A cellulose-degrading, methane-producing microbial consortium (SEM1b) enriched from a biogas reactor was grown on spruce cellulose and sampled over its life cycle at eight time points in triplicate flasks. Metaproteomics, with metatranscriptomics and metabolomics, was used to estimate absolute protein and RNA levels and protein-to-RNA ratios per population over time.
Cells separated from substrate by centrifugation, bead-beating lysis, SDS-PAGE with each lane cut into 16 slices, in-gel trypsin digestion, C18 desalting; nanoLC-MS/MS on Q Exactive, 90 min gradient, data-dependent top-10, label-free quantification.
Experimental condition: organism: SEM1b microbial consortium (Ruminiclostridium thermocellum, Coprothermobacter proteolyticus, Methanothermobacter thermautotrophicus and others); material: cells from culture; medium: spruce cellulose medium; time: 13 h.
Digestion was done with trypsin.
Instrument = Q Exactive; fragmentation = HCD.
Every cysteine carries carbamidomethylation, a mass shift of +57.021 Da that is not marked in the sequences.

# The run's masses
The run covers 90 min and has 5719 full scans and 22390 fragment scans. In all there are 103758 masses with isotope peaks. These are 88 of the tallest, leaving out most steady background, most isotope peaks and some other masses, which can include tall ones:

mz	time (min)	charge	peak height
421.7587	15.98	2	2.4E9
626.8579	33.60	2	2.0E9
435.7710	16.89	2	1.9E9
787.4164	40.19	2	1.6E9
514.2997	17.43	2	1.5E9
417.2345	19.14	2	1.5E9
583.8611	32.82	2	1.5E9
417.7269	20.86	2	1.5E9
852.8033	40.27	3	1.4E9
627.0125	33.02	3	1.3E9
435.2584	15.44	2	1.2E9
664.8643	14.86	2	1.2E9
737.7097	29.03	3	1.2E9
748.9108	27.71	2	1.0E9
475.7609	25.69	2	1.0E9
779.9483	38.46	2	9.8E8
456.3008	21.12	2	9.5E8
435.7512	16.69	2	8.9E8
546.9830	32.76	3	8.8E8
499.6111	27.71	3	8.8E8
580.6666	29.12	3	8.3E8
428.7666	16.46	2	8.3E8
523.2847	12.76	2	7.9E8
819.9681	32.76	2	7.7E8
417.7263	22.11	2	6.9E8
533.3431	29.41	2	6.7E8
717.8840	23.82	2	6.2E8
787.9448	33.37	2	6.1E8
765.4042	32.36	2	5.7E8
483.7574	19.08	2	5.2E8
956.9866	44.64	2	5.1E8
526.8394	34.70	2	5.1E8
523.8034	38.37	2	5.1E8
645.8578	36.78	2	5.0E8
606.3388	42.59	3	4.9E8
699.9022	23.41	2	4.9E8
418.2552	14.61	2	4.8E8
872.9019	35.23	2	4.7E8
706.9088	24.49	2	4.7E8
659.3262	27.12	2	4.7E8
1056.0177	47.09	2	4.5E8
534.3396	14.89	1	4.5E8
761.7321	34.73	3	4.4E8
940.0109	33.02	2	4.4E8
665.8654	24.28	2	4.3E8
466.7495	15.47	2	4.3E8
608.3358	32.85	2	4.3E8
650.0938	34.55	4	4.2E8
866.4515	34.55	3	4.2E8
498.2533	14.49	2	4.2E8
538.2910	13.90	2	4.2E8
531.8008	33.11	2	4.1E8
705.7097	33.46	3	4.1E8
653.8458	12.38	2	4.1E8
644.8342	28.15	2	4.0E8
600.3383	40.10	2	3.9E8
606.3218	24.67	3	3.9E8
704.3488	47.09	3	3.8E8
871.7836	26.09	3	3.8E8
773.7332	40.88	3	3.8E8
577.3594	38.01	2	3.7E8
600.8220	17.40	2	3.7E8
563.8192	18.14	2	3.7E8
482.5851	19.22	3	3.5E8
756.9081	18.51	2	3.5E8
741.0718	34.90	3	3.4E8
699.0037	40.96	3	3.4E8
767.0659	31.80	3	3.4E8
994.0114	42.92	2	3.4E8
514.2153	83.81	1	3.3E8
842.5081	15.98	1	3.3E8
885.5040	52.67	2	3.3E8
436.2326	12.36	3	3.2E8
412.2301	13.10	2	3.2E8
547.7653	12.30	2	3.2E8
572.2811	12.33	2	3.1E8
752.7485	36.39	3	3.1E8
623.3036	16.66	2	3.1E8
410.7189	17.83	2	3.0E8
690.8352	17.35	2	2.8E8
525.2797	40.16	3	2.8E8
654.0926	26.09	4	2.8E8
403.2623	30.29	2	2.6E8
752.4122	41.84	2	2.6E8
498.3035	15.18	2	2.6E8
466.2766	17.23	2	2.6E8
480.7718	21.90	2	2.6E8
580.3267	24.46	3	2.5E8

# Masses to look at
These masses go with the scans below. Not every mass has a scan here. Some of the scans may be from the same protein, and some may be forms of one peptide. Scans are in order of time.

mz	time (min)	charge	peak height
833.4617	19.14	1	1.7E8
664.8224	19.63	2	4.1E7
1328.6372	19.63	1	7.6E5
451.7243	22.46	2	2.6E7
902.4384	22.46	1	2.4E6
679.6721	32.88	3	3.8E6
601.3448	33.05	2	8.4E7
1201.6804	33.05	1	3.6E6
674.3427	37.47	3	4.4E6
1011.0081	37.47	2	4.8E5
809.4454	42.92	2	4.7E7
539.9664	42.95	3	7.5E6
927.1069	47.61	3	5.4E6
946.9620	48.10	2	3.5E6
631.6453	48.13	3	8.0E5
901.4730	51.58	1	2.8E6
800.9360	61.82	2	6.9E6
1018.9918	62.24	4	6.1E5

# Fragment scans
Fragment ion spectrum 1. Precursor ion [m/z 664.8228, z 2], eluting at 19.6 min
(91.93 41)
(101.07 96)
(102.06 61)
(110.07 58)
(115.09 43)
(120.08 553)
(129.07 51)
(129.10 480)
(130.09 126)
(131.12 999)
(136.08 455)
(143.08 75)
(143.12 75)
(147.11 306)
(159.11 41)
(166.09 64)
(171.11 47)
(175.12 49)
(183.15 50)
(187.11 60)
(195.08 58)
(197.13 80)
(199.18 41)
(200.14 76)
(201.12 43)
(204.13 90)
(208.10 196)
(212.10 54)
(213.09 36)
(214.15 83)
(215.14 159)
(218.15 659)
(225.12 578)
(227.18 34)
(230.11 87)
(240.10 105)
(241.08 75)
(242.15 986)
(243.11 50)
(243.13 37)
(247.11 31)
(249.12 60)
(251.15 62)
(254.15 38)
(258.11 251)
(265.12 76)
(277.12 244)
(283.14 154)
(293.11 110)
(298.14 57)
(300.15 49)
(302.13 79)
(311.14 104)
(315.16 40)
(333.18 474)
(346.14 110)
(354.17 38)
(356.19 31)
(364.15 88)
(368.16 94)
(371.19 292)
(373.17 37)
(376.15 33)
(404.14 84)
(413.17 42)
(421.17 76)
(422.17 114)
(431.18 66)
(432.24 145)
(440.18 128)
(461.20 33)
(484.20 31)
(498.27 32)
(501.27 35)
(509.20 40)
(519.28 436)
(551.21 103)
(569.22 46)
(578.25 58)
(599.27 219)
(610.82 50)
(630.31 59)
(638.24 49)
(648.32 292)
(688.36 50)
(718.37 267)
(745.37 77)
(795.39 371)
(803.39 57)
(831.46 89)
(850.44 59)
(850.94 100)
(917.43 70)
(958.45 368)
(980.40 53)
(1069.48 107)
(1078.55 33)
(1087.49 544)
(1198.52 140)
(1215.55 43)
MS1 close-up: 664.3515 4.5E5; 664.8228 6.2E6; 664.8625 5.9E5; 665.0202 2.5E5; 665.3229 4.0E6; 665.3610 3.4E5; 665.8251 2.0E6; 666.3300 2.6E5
Marked peaks: 147.11 [y1 +K] | 218.15 [y2 +A] | 333.18 [y3 +D] | 432.24 [y4 +V] | 519.28 [y5 +S] | 648.32 [y6 +E] | 795.39 [y7 +F] | 958.45 [y8 +Y] | 1087.49 [y9 +E] | 1215.55 [y10 +Q] | 242.15 [b2 +IQ] | 371.19 [b3 +E] | 129.10 [y1-18] | 130.09 [y1-17] | 200.14 [y2-18] | 201.12 [y2-17] | 315.16 [y3-18] | 501.27 [y5-18] | 630.31 [y6-18] | 1069.48 [y9-18] | 1198.52 [y10-17] | 599.27 [y10-18^2] | 225.12 [b2-17] | 354.17 [b3-17] | 214.15 [a2] | 159.11 [int(SV-28)] | 187.11 [int(SV)] | 230.11 [int(QE-28)] | 240.10 [int(QE-18)] | 249.12 [int(FE-28)] | 258.11 [int(QE)] | 265.12 [int(EY-28)] | 277.12 [int(FE)] | 283.14 [int(YF-28)] | 293.11 [int(EY)] | 302.13 [int(SVD)] | 311.14 [int(YF)] | 346.14 [int(FES-18)] | 364.15 [int(FES)] | 373.17 [int(SVDA)] | 421.17 [int(QEY)] | 422.17 [int(EYF-18)] | 431.18 [int(ESVD)] | 440.18 [int(EYF)] | 569.22 [int(EYFE)] | 101.07 [imm(Q)] | 102.06 [imm(E)] | 120.08 [imm(F)] | 136.08 [imm(Y)]
Shortlist:
* IQEYFESVDAK: very high, 99%
Source protein: Meso-diaminopimelate D-dehydrogenase (ddh, A3DDX7, Acetivibrio thermocellus)

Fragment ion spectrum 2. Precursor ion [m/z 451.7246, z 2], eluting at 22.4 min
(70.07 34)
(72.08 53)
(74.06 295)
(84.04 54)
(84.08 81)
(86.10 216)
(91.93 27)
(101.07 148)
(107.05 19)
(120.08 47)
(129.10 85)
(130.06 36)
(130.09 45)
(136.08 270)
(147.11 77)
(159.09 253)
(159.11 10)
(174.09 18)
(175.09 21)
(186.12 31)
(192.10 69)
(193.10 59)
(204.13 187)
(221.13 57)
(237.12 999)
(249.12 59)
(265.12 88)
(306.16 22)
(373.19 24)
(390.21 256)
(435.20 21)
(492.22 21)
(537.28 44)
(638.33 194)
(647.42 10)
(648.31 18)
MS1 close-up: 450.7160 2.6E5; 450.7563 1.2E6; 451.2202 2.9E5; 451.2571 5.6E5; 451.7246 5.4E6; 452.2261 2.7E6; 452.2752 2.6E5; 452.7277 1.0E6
Marked peaks: 147.11 [y1 +K] | 204.13 [y2 +G] | 390.21 [y3 +W] | 537.28 [y4 +F] | 638.33 [y5 +T] | 265.12 [b2 +TY] | 129.10 [y1-18] | 130.09 [y1-17] | 186.12 [y2-18] | 373.19 [y3-17] | 74.06 [a1] | 237.12 [a2] | 221.13 [int(TF-28)] | 249.12 [int(TF)] | 435.20 [int(TFW)] | 492.22 [int(TFWG)] | 84.08 [imm(K-17)] | 120.08 [imm(F)] | 136.08 [imm(Y)] | 159.09 [imm(W)]
Shortlist:
* TYTFWGK: very high, 99%
Source protein: Meso-diaminopimelate D-dehydrogenase (ddh, A3DDX7, Acetivibrio thermocellus)

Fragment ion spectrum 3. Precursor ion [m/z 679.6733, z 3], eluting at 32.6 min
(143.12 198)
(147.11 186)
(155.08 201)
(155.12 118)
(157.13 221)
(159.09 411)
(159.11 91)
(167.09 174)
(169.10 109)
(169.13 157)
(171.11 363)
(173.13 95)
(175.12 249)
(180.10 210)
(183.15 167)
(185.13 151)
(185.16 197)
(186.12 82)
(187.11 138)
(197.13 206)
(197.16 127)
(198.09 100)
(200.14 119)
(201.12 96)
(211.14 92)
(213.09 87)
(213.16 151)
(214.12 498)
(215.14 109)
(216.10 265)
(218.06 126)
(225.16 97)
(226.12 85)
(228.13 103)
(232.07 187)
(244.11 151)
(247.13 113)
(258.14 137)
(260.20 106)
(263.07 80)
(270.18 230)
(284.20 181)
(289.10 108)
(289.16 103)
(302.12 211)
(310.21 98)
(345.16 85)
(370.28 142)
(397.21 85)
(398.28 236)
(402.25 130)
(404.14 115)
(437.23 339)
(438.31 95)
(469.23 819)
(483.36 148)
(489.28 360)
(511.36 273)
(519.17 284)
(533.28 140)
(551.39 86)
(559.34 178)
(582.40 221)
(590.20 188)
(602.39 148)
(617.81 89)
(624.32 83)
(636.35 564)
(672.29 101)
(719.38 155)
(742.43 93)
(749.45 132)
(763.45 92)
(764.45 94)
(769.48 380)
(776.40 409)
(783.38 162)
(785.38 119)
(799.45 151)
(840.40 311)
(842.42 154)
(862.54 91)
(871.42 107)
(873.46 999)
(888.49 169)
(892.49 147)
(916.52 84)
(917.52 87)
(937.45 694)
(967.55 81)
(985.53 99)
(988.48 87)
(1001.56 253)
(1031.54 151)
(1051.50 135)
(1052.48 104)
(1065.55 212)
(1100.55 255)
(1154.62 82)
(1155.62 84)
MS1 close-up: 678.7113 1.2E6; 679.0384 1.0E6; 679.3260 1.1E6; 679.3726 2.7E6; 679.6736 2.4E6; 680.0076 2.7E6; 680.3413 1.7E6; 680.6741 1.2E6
Marked peaks: 175.12 [y1 +R] | 289.16 [y2 +N] | 402.25 [y3 +L] | 489.28 [y4 +S] | 636.35 [y5 +F] | 783.38 [y6 +M(ox)] | 840.40 [y7 +G] | 937.45 [y8 +P] | 469.23 [y8^2] | 1052.48 [y9 +D] | 398.28 [b4] | 511.36 [b5 +I] | 582.40 [b6 +A] | 742.43 [b7 +C] | 799.45 [b8 +G] | 985.53 [b9 +W] | 1100.55 [b10 +D] | 719.38 [y6-64] | 776.40 [y7-64] | 873.46 [y8-64] | 437.23 [y8-64^2] | 988.48 [y9-64] | 211.14 [b2-17] | 370.28 [a4] | 483.36 [a5] | 270.18 [int(VAV)] | 284.20 [int(AVI)] | 289.10 [int(ACG)] | 302.12 [int(PGM(ox))] | 345.16 [int(IAC)] | 404.14 [int(CGW)] | 519.17 [int(CGWD)] | 159.09 [imm(W)]
Shortlist:
* KVAVIACGWDPGM(ox)FSLNR: very high, 99%
Source protein: Meso-diaminopimelate D-dehydrogenase (ddh, A3DDX7, Acetivibrio thermocellus)

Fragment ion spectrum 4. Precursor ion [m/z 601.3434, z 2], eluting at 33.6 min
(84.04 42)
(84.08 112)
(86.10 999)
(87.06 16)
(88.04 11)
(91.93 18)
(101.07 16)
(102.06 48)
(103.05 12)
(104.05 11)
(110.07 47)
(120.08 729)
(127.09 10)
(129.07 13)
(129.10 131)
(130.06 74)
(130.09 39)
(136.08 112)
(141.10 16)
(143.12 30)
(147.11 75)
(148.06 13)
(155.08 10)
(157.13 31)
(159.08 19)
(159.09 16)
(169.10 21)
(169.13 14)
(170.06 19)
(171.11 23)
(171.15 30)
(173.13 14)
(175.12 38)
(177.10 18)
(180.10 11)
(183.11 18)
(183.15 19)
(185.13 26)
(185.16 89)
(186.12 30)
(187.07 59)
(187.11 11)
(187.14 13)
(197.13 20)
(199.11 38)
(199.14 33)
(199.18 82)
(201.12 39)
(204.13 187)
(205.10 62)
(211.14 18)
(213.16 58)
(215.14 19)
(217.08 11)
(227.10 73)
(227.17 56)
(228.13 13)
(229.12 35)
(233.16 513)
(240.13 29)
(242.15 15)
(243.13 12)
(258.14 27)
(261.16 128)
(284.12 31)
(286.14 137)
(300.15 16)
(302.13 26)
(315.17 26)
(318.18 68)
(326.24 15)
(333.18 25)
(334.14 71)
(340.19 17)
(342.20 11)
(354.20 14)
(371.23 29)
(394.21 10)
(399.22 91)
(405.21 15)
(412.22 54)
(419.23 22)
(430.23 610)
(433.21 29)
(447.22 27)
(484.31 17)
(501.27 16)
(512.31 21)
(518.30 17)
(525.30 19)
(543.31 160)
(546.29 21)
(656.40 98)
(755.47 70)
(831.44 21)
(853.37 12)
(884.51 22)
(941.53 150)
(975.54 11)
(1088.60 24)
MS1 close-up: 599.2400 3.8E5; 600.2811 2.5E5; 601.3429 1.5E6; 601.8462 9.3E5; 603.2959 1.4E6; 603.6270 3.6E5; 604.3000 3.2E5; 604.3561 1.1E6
Marked peaks: 147.11 [y1 +K] | 204.13 [y2 +G] | 333.18 [y3 +E] | 430.23 [y4 +P] | 543.31 [y5 +L] | 656.40 [y6 +I] | 755.47 [y7 +V] | 884.51 [y8 +E] | 941.53 [y9 +G] | 1088.60 [y10 +F] | 261.16 [b2 +LF] | 318.18 [b3 +G] | 447.22 [b4 +E] | 546.29 [b5 +V] | 129.10 [y1-18] | 130.09 [y1-17] | 186.12 [y2-18] | 187.11 [y2-17] | 315.17 [y3-18] | 412.22 [y4-18] | 525.30 [y5-18] | 233.16 [a2] | 419.23 [a4] | 518.30 [a5] | 159.08 [int(GE-28)] | 177.10 [int(FG-28)] | 183.15 [int(LP-28)] | 185.16 [int(VI-28)] | 187.07 [int(GE)] | 199.11 [int(PE-28)] | 199.18 [int(IL-28)] | 201.12 [int(EV-28)] | 205.10 [int(FG)] | 211.14 [int(LP)] | 213.16 [int(VI)] | 227.10 [int(PE)] | 227.17 [int(IL)] | 229.12 [int(EV)] | 284.12 [int(PEG)] | 286.14 [int(GEV)] | 326.24 [int(VIL)] | 334.14 [int(FGE)] | 340.19 [int(LPE)] | 342.20 [int(EVI)] | 399.22 [int(GEVI)] | 433.21 [int(FGEV)] | 84.04 [imm(E-18)] | 84.08 [imm(K-17)] | 86.10 [imm(L/I)] | 102.06 [imm(E)] | 120.08 [imm(F)]
Shortlist:
* LFGEVILPEGK: very high, 99%
Source protein: Meso-diaminopimelate D-dehydrogenase (ddh, A3DDX7, Acetivibrio thermocellus)

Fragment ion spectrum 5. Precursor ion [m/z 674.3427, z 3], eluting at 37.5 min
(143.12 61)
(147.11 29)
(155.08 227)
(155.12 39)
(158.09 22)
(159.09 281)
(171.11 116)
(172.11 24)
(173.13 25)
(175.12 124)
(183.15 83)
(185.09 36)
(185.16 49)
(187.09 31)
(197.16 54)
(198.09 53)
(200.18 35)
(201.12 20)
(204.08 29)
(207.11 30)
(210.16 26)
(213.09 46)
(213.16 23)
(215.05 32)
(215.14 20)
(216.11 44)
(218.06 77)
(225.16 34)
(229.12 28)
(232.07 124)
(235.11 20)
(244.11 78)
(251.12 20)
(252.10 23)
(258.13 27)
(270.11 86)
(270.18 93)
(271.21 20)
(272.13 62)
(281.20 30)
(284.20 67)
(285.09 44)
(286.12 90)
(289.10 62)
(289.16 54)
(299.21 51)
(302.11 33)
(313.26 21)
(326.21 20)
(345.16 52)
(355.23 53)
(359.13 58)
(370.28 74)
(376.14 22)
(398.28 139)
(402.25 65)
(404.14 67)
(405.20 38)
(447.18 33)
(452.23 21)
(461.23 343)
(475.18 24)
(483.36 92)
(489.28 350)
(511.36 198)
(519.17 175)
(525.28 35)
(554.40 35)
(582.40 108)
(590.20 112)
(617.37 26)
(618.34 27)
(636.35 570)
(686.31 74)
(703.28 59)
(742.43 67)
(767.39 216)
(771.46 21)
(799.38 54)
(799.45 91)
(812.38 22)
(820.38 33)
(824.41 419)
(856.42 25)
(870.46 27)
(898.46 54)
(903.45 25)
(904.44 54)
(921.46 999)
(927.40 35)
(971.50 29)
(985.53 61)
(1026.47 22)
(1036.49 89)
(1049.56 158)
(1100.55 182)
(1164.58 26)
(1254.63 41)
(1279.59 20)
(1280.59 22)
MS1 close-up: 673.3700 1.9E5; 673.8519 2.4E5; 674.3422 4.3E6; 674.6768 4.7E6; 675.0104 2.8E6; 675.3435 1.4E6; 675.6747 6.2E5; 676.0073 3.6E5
Relative to scan 3, this peptide measures about 15.99 Da lighter. The peaks in common include scan 3's b8, b9, b10, y1, y2, y3, y4 and y5. Moved by the same mass, divided by the ion's charge: that scan's y6 to 767.39, y7 to 824.41, y8 to 921.46, y8^2 to 461.23, y9 to 1036.49.
Marked peaks: 175.12 [y1 +R] | 289.16 [y2 +N] | 402.25 [y3 +L] | 489.28 [y4 +S] | 636.35 [y5 +F] | 767.39 [y6 +M] | 824.41 [y7 +G] | 921.46 [y8 +P] | 461.23 [y8^2] | 1036.49 [y9 +D] | 1279.59 [y11 +GW] | 812.38 [y14^2 +IAC] | 299.21 [b3 +KVA] | 398.28 [b4 +V] | 511.36 [b5 +I] | 582.40 [b6 +A] | 742.43 [b7 +C] | 799.45 [b8 +G] | 985.53 [b9 +W] | 1100.55 [b10 +D] | 1254.63 [b12 +PG] | 158.09 [y1-17] | 272.13 [y2-17] | 618.34 [y5-18] | 903.45 [y8-18] | 904.44 [y8-17] | 452.23 [y8-18^2] | 210.16 [b2-18] | 281.20 [b3-18] | 200.18 [a2] | 271.21 [a3] | 370.28 [a4] | 483.36 [a5] | 554.40 [a6] | 771.46 [a8] | 143.12 [int(VA-28)] | 155.08 [int(PG)] | 171.11 [int(VA)] | 173.13 [int(SL-28)] | 185.09 [int(DP-28)] | 185.16 [int(VI-28)] | 201.12 [int(SL)] | 204.08 [int(AC-28)] | 207.11 [int(FS-28)] | 213.09 [int(DP)] | 213.16 [int(VI)] | 216.11 [int(GW-28)] | 218.06 [int(CG)] | 232.07 [int(AC)] | 235.11 [int(FS)] | 244.11 [int(GW)] | 270.11 [int(DPG)] | 270.18 [int(VAV)] | 284.20 [int(AVI)] | 286.12 [int(PGM)] | 289.10 [int(ACG)] | 302.11 [int(WD)] | 345.16 [int(IAC)] | 355.23 [int(AVIA)] | 359.13 [int(GWD)] | 404.14 [int(CGW)] | 475.18 [int(ACGW)] | 519.17 [int(CGWD)] | 159.09 [imm(W)] | 1280.59 [y11 13C]
Shortlist:
* KVAVIACGWDPGMFSLNR: very high, 99%
Source protein: Meso-diaminopimelate D-dehydrogenase (ddh, A3DDX7, Acetivibrio thermocellus)
Looks chimeric with: RIEDGDLVVVDWGCVYK/3 at m/z 675.00, with 147.11 [y1] | 686.31 [b6] | 898.46 [b8] | 927.40 [y7] | 1026.47 [y8]

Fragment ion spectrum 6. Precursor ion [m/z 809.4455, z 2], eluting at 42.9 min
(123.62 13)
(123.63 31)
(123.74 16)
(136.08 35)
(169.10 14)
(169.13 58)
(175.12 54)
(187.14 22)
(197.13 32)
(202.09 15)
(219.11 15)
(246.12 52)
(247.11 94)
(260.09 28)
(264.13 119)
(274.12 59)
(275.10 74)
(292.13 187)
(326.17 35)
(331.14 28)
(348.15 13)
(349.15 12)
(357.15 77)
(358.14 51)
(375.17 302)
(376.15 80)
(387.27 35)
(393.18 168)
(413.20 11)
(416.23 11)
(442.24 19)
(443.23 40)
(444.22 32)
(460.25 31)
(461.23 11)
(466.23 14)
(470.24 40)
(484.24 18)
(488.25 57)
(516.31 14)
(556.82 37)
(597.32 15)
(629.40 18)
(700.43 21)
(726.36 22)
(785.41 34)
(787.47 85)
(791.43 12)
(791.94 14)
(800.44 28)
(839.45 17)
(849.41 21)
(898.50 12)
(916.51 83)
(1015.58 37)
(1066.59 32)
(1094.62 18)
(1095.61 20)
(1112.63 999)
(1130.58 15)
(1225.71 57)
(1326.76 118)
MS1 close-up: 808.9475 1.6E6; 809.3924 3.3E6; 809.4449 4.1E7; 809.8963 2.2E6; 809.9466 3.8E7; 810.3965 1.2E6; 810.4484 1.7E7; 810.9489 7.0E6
Marked peaks: 175.12 [y1 +R] | 387.27 [y3 +LV] | 516.31 [y4 +E] | 629.40 [y5 +I] | 700.43 [y6 +A] | 787.47 [y7 +S] | 916.51 [y8 +E] | 1015.58 [y9 +V] | 1112.63 [y10 +P] | 556.82 [y10^2] | 1225.71 [y11 +I] | 1326.76 [y12 +T] | 292.13 [b2 +QY] | 393.18 [b3 +T] | 898.50 [y8-18] | 1094.62 [y10-18] | 1095.61 [y10-17] | 274.12 [b2-18] | 275.10 [b2-17] | 375.17 [b3-18] | 376.15 [b3-17] | 488.25 [b4-18] | 264.13 [a2] | 800.44 [prec-18^2] | 169.13 [int(PV-28)] | 197.13 [int(PV)] | 326.17 [int(PVE)] | 413.20 [int(PVES)] | 484.24 [int(PVESA)] | 597.32 [int(PVESAI)] | 136.08 [imm(Y)]
Shortlist:
* QYTIPVESAIELVR: very high, 99%
Source protein: Meso-diaminopimelate D-dehydrogenase (ddh, A3DDX7, Acetivibrio thermocellus)

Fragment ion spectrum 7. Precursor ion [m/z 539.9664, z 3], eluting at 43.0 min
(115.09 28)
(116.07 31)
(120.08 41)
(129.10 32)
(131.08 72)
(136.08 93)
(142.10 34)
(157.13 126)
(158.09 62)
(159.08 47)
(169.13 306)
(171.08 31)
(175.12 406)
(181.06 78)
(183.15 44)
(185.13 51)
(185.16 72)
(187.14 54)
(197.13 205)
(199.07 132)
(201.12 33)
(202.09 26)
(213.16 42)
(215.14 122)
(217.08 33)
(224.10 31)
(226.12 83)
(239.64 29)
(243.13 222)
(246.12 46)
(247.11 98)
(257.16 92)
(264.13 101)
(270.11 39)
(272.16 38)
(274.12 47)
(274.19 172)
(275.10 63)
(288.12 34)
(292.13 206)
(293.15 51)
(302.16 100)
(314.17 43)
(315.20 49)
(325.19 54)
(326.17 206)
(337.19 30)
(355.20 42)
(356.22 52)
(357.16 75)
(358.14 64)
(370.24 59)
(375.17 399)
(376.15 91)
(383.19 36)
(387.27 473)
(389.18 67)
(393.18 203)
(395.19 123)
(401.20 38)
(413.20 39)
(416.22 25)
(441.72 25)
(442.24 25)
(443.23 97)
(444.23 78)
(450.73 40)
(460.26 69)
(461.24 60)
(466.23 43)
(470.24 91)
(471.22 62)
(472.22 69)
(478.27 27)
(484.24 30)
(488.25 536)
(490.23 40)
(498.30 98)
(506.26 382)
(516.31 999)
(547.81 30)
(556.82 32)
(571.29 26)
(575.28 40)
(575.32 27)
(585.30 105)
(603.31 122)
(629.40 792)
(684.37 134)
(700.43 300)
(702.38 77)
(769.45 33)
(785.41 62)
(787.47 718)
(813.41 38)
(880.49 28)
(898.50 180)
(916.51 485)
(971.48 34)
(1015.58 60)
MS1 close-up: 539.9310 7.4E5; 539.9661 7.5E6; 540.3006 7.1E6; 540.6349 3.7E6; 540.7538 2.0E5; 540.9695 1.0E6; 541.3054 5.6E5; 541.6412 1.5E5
The same neutral mass as scan 6, in a different charge state and at about the same time. Recurring here: scan 6's y3, y4, y5, y6, y7, y8, y9 and y10^2.
Marked peaks: 175.12 [y1 +R] | 274.19 [y2 +V] | 387.27 [y3 +L] | 516.31 [y4 +E] | 629.40 [y5 +I] | 315.20 [y5^2] | 700.43 [y6 +A] | 787.47 [y7 +S] | 916.51 [y8 +E] | 1015.58 [y9 +V] | 556.82 [y10^2 +P] | 292.13 [b2 +QY] | 393.18 [b3 +T] | 506.26 [b4 +I] | 603.31 [b5 +P] | 702.38 [b6 +V] | 158.09 [y1-17] | 257.16 [y2-17] | 370.24 [y3-17] | 498.30 [y4-18] | 769.45 [y7-18] | 898.50 [y8-18] | 547.81 [y10-18^2] | 274.12 [b2-18] | 275.10 [b2-17] | 375.17 [b3-18] | 376.15 [b3-17] | 488.25 [b4-18] | 585.30 [b5-18] | 684.37 [b6-18] | 813.41 [b7-18] | 971.48 [b9-18] | 264.13 [a2] | 478.27 [a4] | 575.32 [a5] | 131.08 [int(SA-28)] | 157.13 [int(AI-28)] | 159.08 [int(SA)] | 169.13 [int(PV-28)] | 185.13 [int(AI)] | 185.16 [int(LV-28)] | 187.14 [int(TI-28)] | 197.13 [int(PV)] | 199.07 [int(ES-18)] | 213.16 [int(LV)] | 215.14 [int(TI)] | 217.08 [int(ES)] | 243.13 [int(IE)] | 270.11 [int(ESA-18)] | 272.16 [int(SAI)] | 288.12 [int(ESA)] | 314.17 [int(AIE)] | 326.17 [int(PVE)] | 356.22 [int(IEL)] | 401.20 [int(ESAI)] | 413.20 [int(PVES)] | 484.24 [int(PVESA)] | 136.08 [imm(Y)]
Shortlist:
* QYTIPVESAIELVR: very high, 99%
Source protein: Meso-diaminopimelate D-dehydrogenase (ddh, A3DDX7, Acetivibrio thermocellus)

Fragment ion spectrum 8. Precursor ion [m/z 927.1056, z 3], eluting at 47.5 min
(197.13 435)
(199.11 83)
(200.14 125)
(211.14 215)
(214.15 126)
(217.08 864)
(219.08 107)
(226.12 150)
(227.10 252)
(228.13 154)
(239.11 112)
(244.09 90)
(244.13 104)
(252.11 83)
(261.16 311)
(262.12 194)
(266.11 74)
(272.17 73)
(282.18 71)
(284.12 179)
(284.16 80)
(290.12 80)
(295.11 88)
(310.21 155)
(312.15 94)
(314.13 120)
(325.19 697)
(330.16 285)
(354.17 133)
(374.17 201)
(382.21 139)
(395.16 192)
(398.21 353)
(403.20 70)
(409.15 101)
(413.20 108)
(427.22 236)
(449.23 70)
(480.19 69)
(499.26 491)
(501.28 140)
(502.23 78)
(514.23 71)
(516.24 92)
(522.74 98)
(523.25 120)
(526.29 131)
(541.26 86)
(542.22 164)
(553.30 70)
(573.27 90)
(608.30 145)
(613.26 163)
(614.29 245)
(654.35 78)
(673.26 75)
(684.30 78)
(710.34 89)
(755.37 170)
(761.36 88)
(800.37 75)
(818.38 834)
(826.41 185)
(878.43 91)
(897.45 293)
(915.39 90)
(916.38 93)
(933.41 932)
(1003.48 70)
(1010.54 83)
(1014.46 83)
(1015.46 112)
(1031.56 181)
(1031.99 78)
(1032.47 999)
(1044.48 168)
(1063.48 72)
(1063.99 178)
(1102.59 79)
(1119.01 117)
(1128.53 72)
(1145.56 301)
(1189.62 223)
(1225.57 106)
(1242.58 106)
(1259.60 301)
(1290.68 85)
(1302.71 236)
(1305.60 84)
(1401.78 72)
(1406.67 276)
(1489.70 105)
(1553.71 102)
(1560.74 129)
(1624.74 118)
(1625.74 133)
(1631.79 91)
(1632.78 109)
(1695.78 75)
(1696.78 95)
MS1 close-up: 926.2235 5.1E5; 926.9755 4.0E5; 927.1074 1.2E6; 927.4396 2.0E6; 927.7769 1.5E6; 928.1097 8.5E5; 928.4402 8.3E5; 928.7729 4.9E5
Marked peaks: 261.16 [y2 +NK] | 398.21 [y3 +H] | 499.26 [y4 +T] | 614.29 [y5 +D] | 761.36 [y6 +F] | 818.38 [y7 +G] | 933.41 [y8 +D] | 1032.47 [y9 +V] | 1145.56 [y10 +I] | 1259.60 [y11 +N] | 1406.67 [y12 +F] | 1553.71 [y13 +M(ox)] | 1624.74 [y14 +A] | 1695.78 [y15 +A] | 1063.48 [y19^2] | 1225.57 [y22^2 +PVQ] | 217.08 [b2 +TD] | 330.16 [b3 +L] | 427.22 [b4 +P] | 526.29 [b5 +V] | 654.35 [b6 +Q] | 244.13 [y2-17] | 800.37 [y7-18] | 915.39 [y8-18] | 916.38 [y8-17] | 1014.46 [y9-18] | 1015.46 [y9-17] | 1128.53 [y10-17] | 1242.58 [y11-17] | 1489.70 [y13-64] | 1560.74 [y14-64] | 1631.79 [y15-64] | 1119.01 [y20-17^2] | 312.15 [b3-18] | 197.13 [int(PV)] | 199.11 [int(PE-28)] | 200.14 [int(VQ-28)] | 211.14 [int(LP)] | 219.08 [int(AM(ox))] | 227.10 [int(PE)] | 228.13 [int(VQ)] | 239.11 [int(TH)] | 252.11 [int(HN)] | 262.12 [int(FN)] | 266.11 [int(GPE-18)] | 284.12 [int(GPE)] | 290.12 [int(AAM(ox))] | 295.11 [int(M(ox)F)] | 310.21 [int(LPV)] | 325.19 [int(PVQ)] | 374.17 [int(PEF)] | 382.21 [int(PVQG)] | 409.15 [int(M(ox)FN)] | 480.19 [int(AM(ox)FN)] | 516.24 [int(PEFAA)] | 608.30 [int(PVQGPE)] | 1063.99 [y19^2 13C] | 1625.74 [y14 13C] | 1632.78 [y15-64 13C] | 1696.78 [y15 13C]
Shortlist:
* TDLPVQGPEFAAM(ox)FNIVDGFDTHNK: very high, 99%
Source protein: Meso-diaminopimelate D-dehydrogenase (ddh, A3DDX7, Acetivibrio thermocellus)

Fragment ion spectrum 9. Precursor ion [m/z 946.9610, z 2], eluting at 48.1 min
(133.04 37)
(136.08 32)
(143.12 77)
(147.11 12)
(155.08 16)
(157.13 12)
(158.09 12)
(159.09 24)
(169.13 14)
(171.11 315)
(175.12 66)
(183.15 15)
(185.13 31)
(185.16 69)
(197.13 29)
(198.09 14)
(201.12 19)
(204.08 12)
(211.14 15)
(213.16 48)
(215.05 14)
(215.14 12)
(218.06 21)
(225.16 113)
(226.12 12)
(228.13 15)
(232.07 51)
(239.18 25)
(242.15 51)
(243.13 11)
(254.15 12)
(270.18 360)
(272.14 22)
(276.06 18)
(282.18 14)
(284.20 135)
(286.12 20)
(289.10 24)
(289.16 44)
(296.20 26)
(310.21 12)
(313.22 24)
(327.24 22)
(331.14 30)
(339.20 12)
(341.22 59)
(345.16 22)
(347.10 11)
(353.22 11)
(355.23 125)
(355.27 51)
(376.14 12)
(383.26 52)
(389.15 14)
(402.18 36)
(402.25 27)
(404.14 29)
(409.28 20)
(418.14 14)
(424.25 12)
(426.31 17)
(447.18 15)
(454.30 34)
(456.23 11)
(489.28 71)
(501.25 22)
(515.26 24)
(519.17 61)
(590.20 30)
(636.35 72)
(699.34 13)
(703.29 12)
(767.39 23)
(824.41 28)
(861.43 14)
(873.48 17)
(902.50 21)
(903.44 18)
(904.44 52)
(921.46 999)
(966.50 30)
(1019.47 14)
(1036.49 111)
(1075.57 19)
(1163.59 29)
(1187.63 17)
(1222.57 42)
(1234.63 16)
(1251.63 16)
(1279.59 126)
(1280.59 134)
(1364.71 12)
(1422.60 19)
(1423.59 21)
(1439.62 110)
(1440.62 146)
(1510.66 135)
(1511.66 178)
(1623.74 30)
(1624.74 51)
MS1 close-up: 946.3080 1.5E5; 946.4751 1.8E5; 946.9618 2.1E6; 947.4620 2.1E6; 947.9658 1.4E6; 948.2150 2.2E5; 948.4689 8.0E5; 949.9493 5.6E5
Relative to scan 5, the neutral mass is about 128.10 Da lighter. The peaks in common include scan 5's y3, y4, y5, y6, y7, y8, y9 and y11. Moved by the same mass: that scan's b3 to 171.11 (b2 here), b4 to 270.18 (b3 here), b5 to 383.26 (b4 here), b6 to 454.30 (b5 here).
Marked peaks: 175.12 [y1 +R] | 289.16 [y2 +N] | 402.25 [y3 +L] | 489.28 [y4 +S] | 636.35 [y5 +F] | 767.39 [y6 +M] | 824.41 [y7 +G] | 921.46 [y8 +P] | 1036.49 [y9 +D] | 1222.57 [y10 +W] | 1279.59 [y11 +G] | 1439.62 [y12 +C] | 1510.66 [y13 +A] | 1623.74 [y14 +I] | 171.11 [b2 +VA] | 270.18 [b3 +V] | 383.26 [b4 +I] | 454.30 [b5 +A] | 158.09 [y1-17] | 272.14 [y2-17] | 903.44 [y8-18] | 904.44 [y8-17] | 1019.47 [y9-17] | 1422.60 [y12-17] | 143.12 [a2] | 355.27 [a4] | 426.31 [a5] | 155.08 [int(PG)] | 157.13 [int(IA-28)] | 185.13 [int(IA)] | 185.16 [int(VI-28)] | 201.12 [int(SL)] | 204.08 [int(AC-28)] | 213.16 [int(VI)] | 218.06 [int(CG)] | 228.13 [int(LN)] | 232.07 [int(AC)] | 284.20 [int(AVI)] | 286.12 [int(PGM)] | 289.10 [int(ACG)] | 345.16 [int(IAC)] | 355.23 [int(AVIA)] | 402.18 [int(IACG)] | 404.14 [int(CGW)] | 519.17 [int(CGWD)] | 133.04 [imm(C(cam))] | 159.09 [imm(W)] | 1280.59 [y11 13C] | 1423.59 [y12-17 13C] | 1440.62 [y12 13C] | 1511.66 [y13 13C] | 1624.74 [y14 13C]
Shortlist:
* VAVIACGWDPGMFSLNR: very high, 99%
Source protein: Meso-diaminopimelate D-dehydrogenase (ddh, A3DDX7, Acetivibrio thermocellus)

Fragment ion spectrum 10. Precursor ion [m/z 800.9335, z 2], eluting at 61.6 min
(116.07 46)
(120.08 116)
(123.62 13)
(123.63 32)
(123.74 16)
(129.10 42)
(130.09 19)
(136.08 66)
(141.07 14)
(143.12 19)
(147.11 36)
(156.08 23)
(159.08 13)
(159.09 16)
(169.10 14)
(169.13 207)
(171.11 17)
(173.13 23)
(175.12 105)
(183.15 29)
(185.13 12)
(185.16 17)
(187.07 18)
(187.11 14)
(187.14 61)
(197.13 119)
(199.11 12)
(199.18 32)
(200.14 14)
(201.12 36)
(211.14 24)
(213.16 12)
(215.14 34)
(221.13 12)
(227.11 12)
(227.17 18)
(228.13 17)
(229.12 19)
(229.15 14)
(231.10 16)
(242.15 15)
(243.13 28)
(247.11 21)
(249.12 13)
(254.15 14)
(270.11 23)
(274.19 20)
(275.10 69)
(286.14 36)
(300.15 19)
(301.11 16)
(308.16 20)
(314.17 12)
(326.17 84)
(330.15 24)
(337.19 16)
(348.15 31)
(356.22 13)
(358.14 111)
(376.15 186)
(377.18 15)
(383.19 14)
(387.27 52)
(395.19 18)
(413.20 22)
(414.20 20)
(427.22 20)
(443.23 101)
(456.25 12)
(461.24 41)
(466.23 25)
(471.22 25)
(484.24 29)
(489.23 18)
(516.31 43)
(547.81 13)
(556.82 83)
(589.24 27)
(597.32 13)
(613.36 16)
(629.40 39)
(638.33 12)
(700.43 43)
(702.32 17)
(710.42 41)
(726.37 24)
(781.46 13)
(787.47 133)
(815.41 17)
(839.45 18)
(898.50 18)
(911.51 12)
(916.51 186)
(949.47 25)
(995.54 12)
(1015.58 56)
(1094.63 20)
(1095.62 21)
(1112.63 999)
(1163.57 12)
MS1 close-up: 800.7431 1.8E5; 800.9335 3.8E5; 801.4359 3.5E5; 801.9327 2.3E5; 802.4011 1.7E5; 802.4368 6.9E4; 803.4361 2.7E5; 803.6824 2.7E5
Relative to scan 6, this peptide measures about 17.02 Da lighter. Shared peaks include that scan's y4, y5, y6, y7, y8, y9, y10 and y10^2. Shifted by that mass: that scan's b2 to 275.10, b3 to 376.15.
Marked peaks: 175.12 [y1 +R] | 274.19 [y2 +V] | 387.27 [y3 +L] | 516.31 [y4 +E] | 629.40 [y5 +I] | 700.43 [y6 +A] | 787.47 [y7 +S] | 916.51 [y8 +E] | 1015.58 [y9 +V] | 1112.63 [y10 +P] | 556.82 [y10^2] | 613.36 [y11^2 +I] | 275.10 [b2 +(pyro)-QY] | 376.15 [b3 +T] | 489.23 [b4 +I] | 898.50 [y8-18] | 1094.63 [y10-18] | 547.81 [y10-18^2] | 358.14 [b3-18] | 471.22 [b4-18] | 247.11 [a2] | 348.15 [a3] | 461.24 [a4] | 141.07 [int(SA-18)] | 159.08 [int(SA)] | 169.13 [int(PV-28)] | 183.15 [int(IP-28)] | 185.13 [int(AI)] | 185.16 [int(LV-28)] | 187.14 [int(TI-28)] | 197.13 [int(PV)] | 201.12 [int(VE-28)] | 211.14 [int(IP)] | 213.16 [int(LV)] | 215.14 [int(TI)] | 229.12 [int(VE)] | 243.13 [int(IE)] | 308.16 [int(PVE-18)] | 314.17 [int(AIE)] | 326.17 [int(PVE)] | 356.22 [int(IEL)] | 413.20 [int(PVES)] | 484.24 [int(PVESA)] | 597.32 [int(PVESAI)] | 136.08 [imm(Y)]
Shortlist:
* (pyro)-QYTIPVESAIELVR: very high, 99%
Source protein: Meso-diaminopimelate D-dehydrogenase (ddh, A3DDX7, Acetivibrio thermocellus)

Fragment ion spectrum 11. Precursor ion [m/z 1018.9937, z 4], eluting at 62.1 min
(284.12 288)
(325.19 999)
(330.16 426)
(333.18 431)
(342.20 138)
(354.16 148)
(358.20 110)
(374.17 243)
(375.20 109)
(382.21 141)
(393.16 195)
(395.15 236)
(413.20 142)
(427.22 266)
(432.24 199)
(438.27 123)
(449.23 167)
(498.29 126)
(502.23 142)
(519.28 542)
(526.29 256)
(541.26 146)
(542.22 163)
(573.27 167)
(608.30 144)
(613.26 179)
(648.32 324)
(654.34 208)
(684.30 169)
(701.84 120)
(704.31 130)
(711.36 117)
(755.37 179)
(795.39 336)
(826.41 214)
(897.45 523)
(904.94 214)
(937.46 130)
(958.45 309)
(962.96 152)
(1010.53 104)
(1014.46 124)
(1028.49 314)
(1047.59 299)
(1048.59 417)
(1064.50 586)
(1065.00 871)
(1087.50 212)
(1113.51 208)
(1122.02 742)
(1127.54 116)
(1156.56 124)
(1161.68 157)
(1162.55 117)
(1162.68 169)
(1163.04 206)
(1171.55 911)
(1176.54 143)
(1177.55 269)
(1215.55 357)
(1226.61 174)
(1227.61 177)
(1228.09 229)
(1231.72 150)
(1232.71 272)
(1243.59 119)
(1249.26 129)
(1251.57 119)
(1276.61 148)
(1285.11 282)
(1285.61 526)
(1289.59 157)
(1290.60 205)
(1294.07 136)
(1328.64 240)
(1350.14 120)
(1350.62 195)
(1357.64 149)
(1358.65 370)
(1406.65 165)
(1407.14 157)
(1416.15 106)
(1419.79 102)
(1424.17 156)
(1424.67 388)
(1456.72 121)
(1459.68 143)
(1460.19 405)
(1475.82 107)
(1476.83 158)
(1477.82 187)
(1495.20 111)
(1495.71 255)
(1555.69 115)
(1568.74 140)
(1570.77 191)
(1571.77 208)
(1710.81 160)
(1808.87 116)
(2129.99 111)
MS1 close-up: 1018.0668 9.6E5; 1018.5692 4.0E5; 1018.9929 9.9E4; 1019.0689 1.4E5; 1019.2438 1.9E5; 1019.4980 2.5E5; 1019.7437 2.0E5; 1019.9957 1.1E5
Against scan 1, the neutral mass is about 2744.31 Da heavier. The peaks in common include scan 1's y3, y4, y5, y6, y7, y8, y9 and y10.
Marked peaks: 333.18 [y3 +DAK] | 432.24 [y4 +V] | 519.28 [y5 +S] | 648.32 [y6 +E] | 795.39 [y7 +F] | 958.45 [y8 +Y] | 1087.50 [y9 +E] | 1215.55 [y10 +Q] | 1328.64 [y11 +I] | 1456.72 [y12 +K] | 1570.77 [y13 +N] | 1808.87 [y15 +TH] | 904.94 [y15^2] | 1064.50 [y18^2 +GFD] | 1122.02 [y19^2 +D] | 1171.55 [y20^2 +V] | 1228.09 [y21^2 +I] | 1285.11 [y22^2 +N] | 1358.65 [y23^2 +F] | 1424.17 [y24^2 +M] | 1459.68 [y25^2 +A] | 1495.20 [y26^2 +A] | 1568.74 [y27^2 +F] | 330.16 [b3 +TDL] | 427.22 [b4 +P] | 526.29 [b5 +V] | 654.34 [b6 +Q] | 711.36 [b7 +G] | 937.46 [b9 +PE] | 1226.61 [b12 +FAA] | 1357.64 [b13 +M] | 1162.55 [y20-18^2] | 1163.04 [y20-17^2] | 1276.61 [y22-17^2] | 1350.14 [y23-17^2] | 498.29 [a5] | 284.12 [int(GPE)] | 325.19 [int(PVQ)] | 374.17 [int(PEF)] | 375.20 [int(FNI)] | 382.21 [int(PVQG)] | 393.16 [int(MFN)] | 438.27 [int(LPVQ)] | 608.30 [int(PVQGPE)] | 1065.00 [y18^2 13C] | 1227.61 [b12 13C] | 1285.61 [y22^2 13C] | 1424.67 [y24^2 13C] | 1460.19 [y25^2 13C] | 1495.71 [y26^2 13C] | 1571.77 [y13 13C]
Shortlist:
* TDLPVQGPEFAAMFNIVDGFDTHNKIQEYFESVDAK: high, 90%
Source protein: Meso-diaminopimelate D-dehydrogenase (ddh, A3DDX7, Acetivibrio thermocellus)

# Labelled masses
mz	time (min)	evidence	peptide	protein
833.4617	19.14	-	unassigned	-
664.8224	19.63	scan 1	IQEYFESVDAK	ddh
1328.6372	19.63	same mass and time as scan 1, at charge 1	IQEYFESVDAK	ddh
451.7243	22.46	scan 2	TYTFWGK	ddh
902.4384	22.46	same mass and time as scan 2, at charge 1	TYTFWGK	ddh
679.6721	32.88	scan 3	KVAVIACGWDPGM(ox)FSLNR	ddh
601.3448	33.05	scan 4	LFGEVILPEGK	ddh
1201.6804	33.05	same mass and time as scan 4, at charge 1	LFGEVILPEGK	ddh
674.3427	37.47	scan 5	KVAVIACGWDPGMFSLNR	ddh
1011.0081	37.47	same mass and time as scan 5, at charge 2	KVAVIACGWDPGMFSLNR	ddh
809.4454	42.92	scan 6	QYTIPVESAIELVR	ddh
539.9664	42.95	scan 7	QYTIPVESAIELVR	ddh
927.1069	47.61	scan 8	TDLPVQGPEFAAM(ox)FNIVDGFDTHNK	ddh
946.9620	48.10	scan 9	VAVIACGWDPGMFSLNR	ddh
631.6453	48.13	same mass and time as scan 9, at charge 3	VAVIACGWDPGMFSLNR	ddh
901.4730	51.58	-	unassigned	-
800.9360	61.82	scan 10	(pyro)-QYTIPVESAIELVR	ddh
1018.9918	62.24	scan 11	TDLPVQGPEFAAMFNIVDGFDTHNKIQEYFESVDAK	ddh

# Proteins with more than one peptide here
- Scans 1, 2, 3, 4, 5, 6, 7, 8, 9, 10 and 11: 8 peptides of Meso-diaminopimelate D-dehydrogenase (ddh, A3DDX7, Acetivibrio thermocellus). These scans cover residues 80-115, 121-156 and 177-190 of its 334 residues.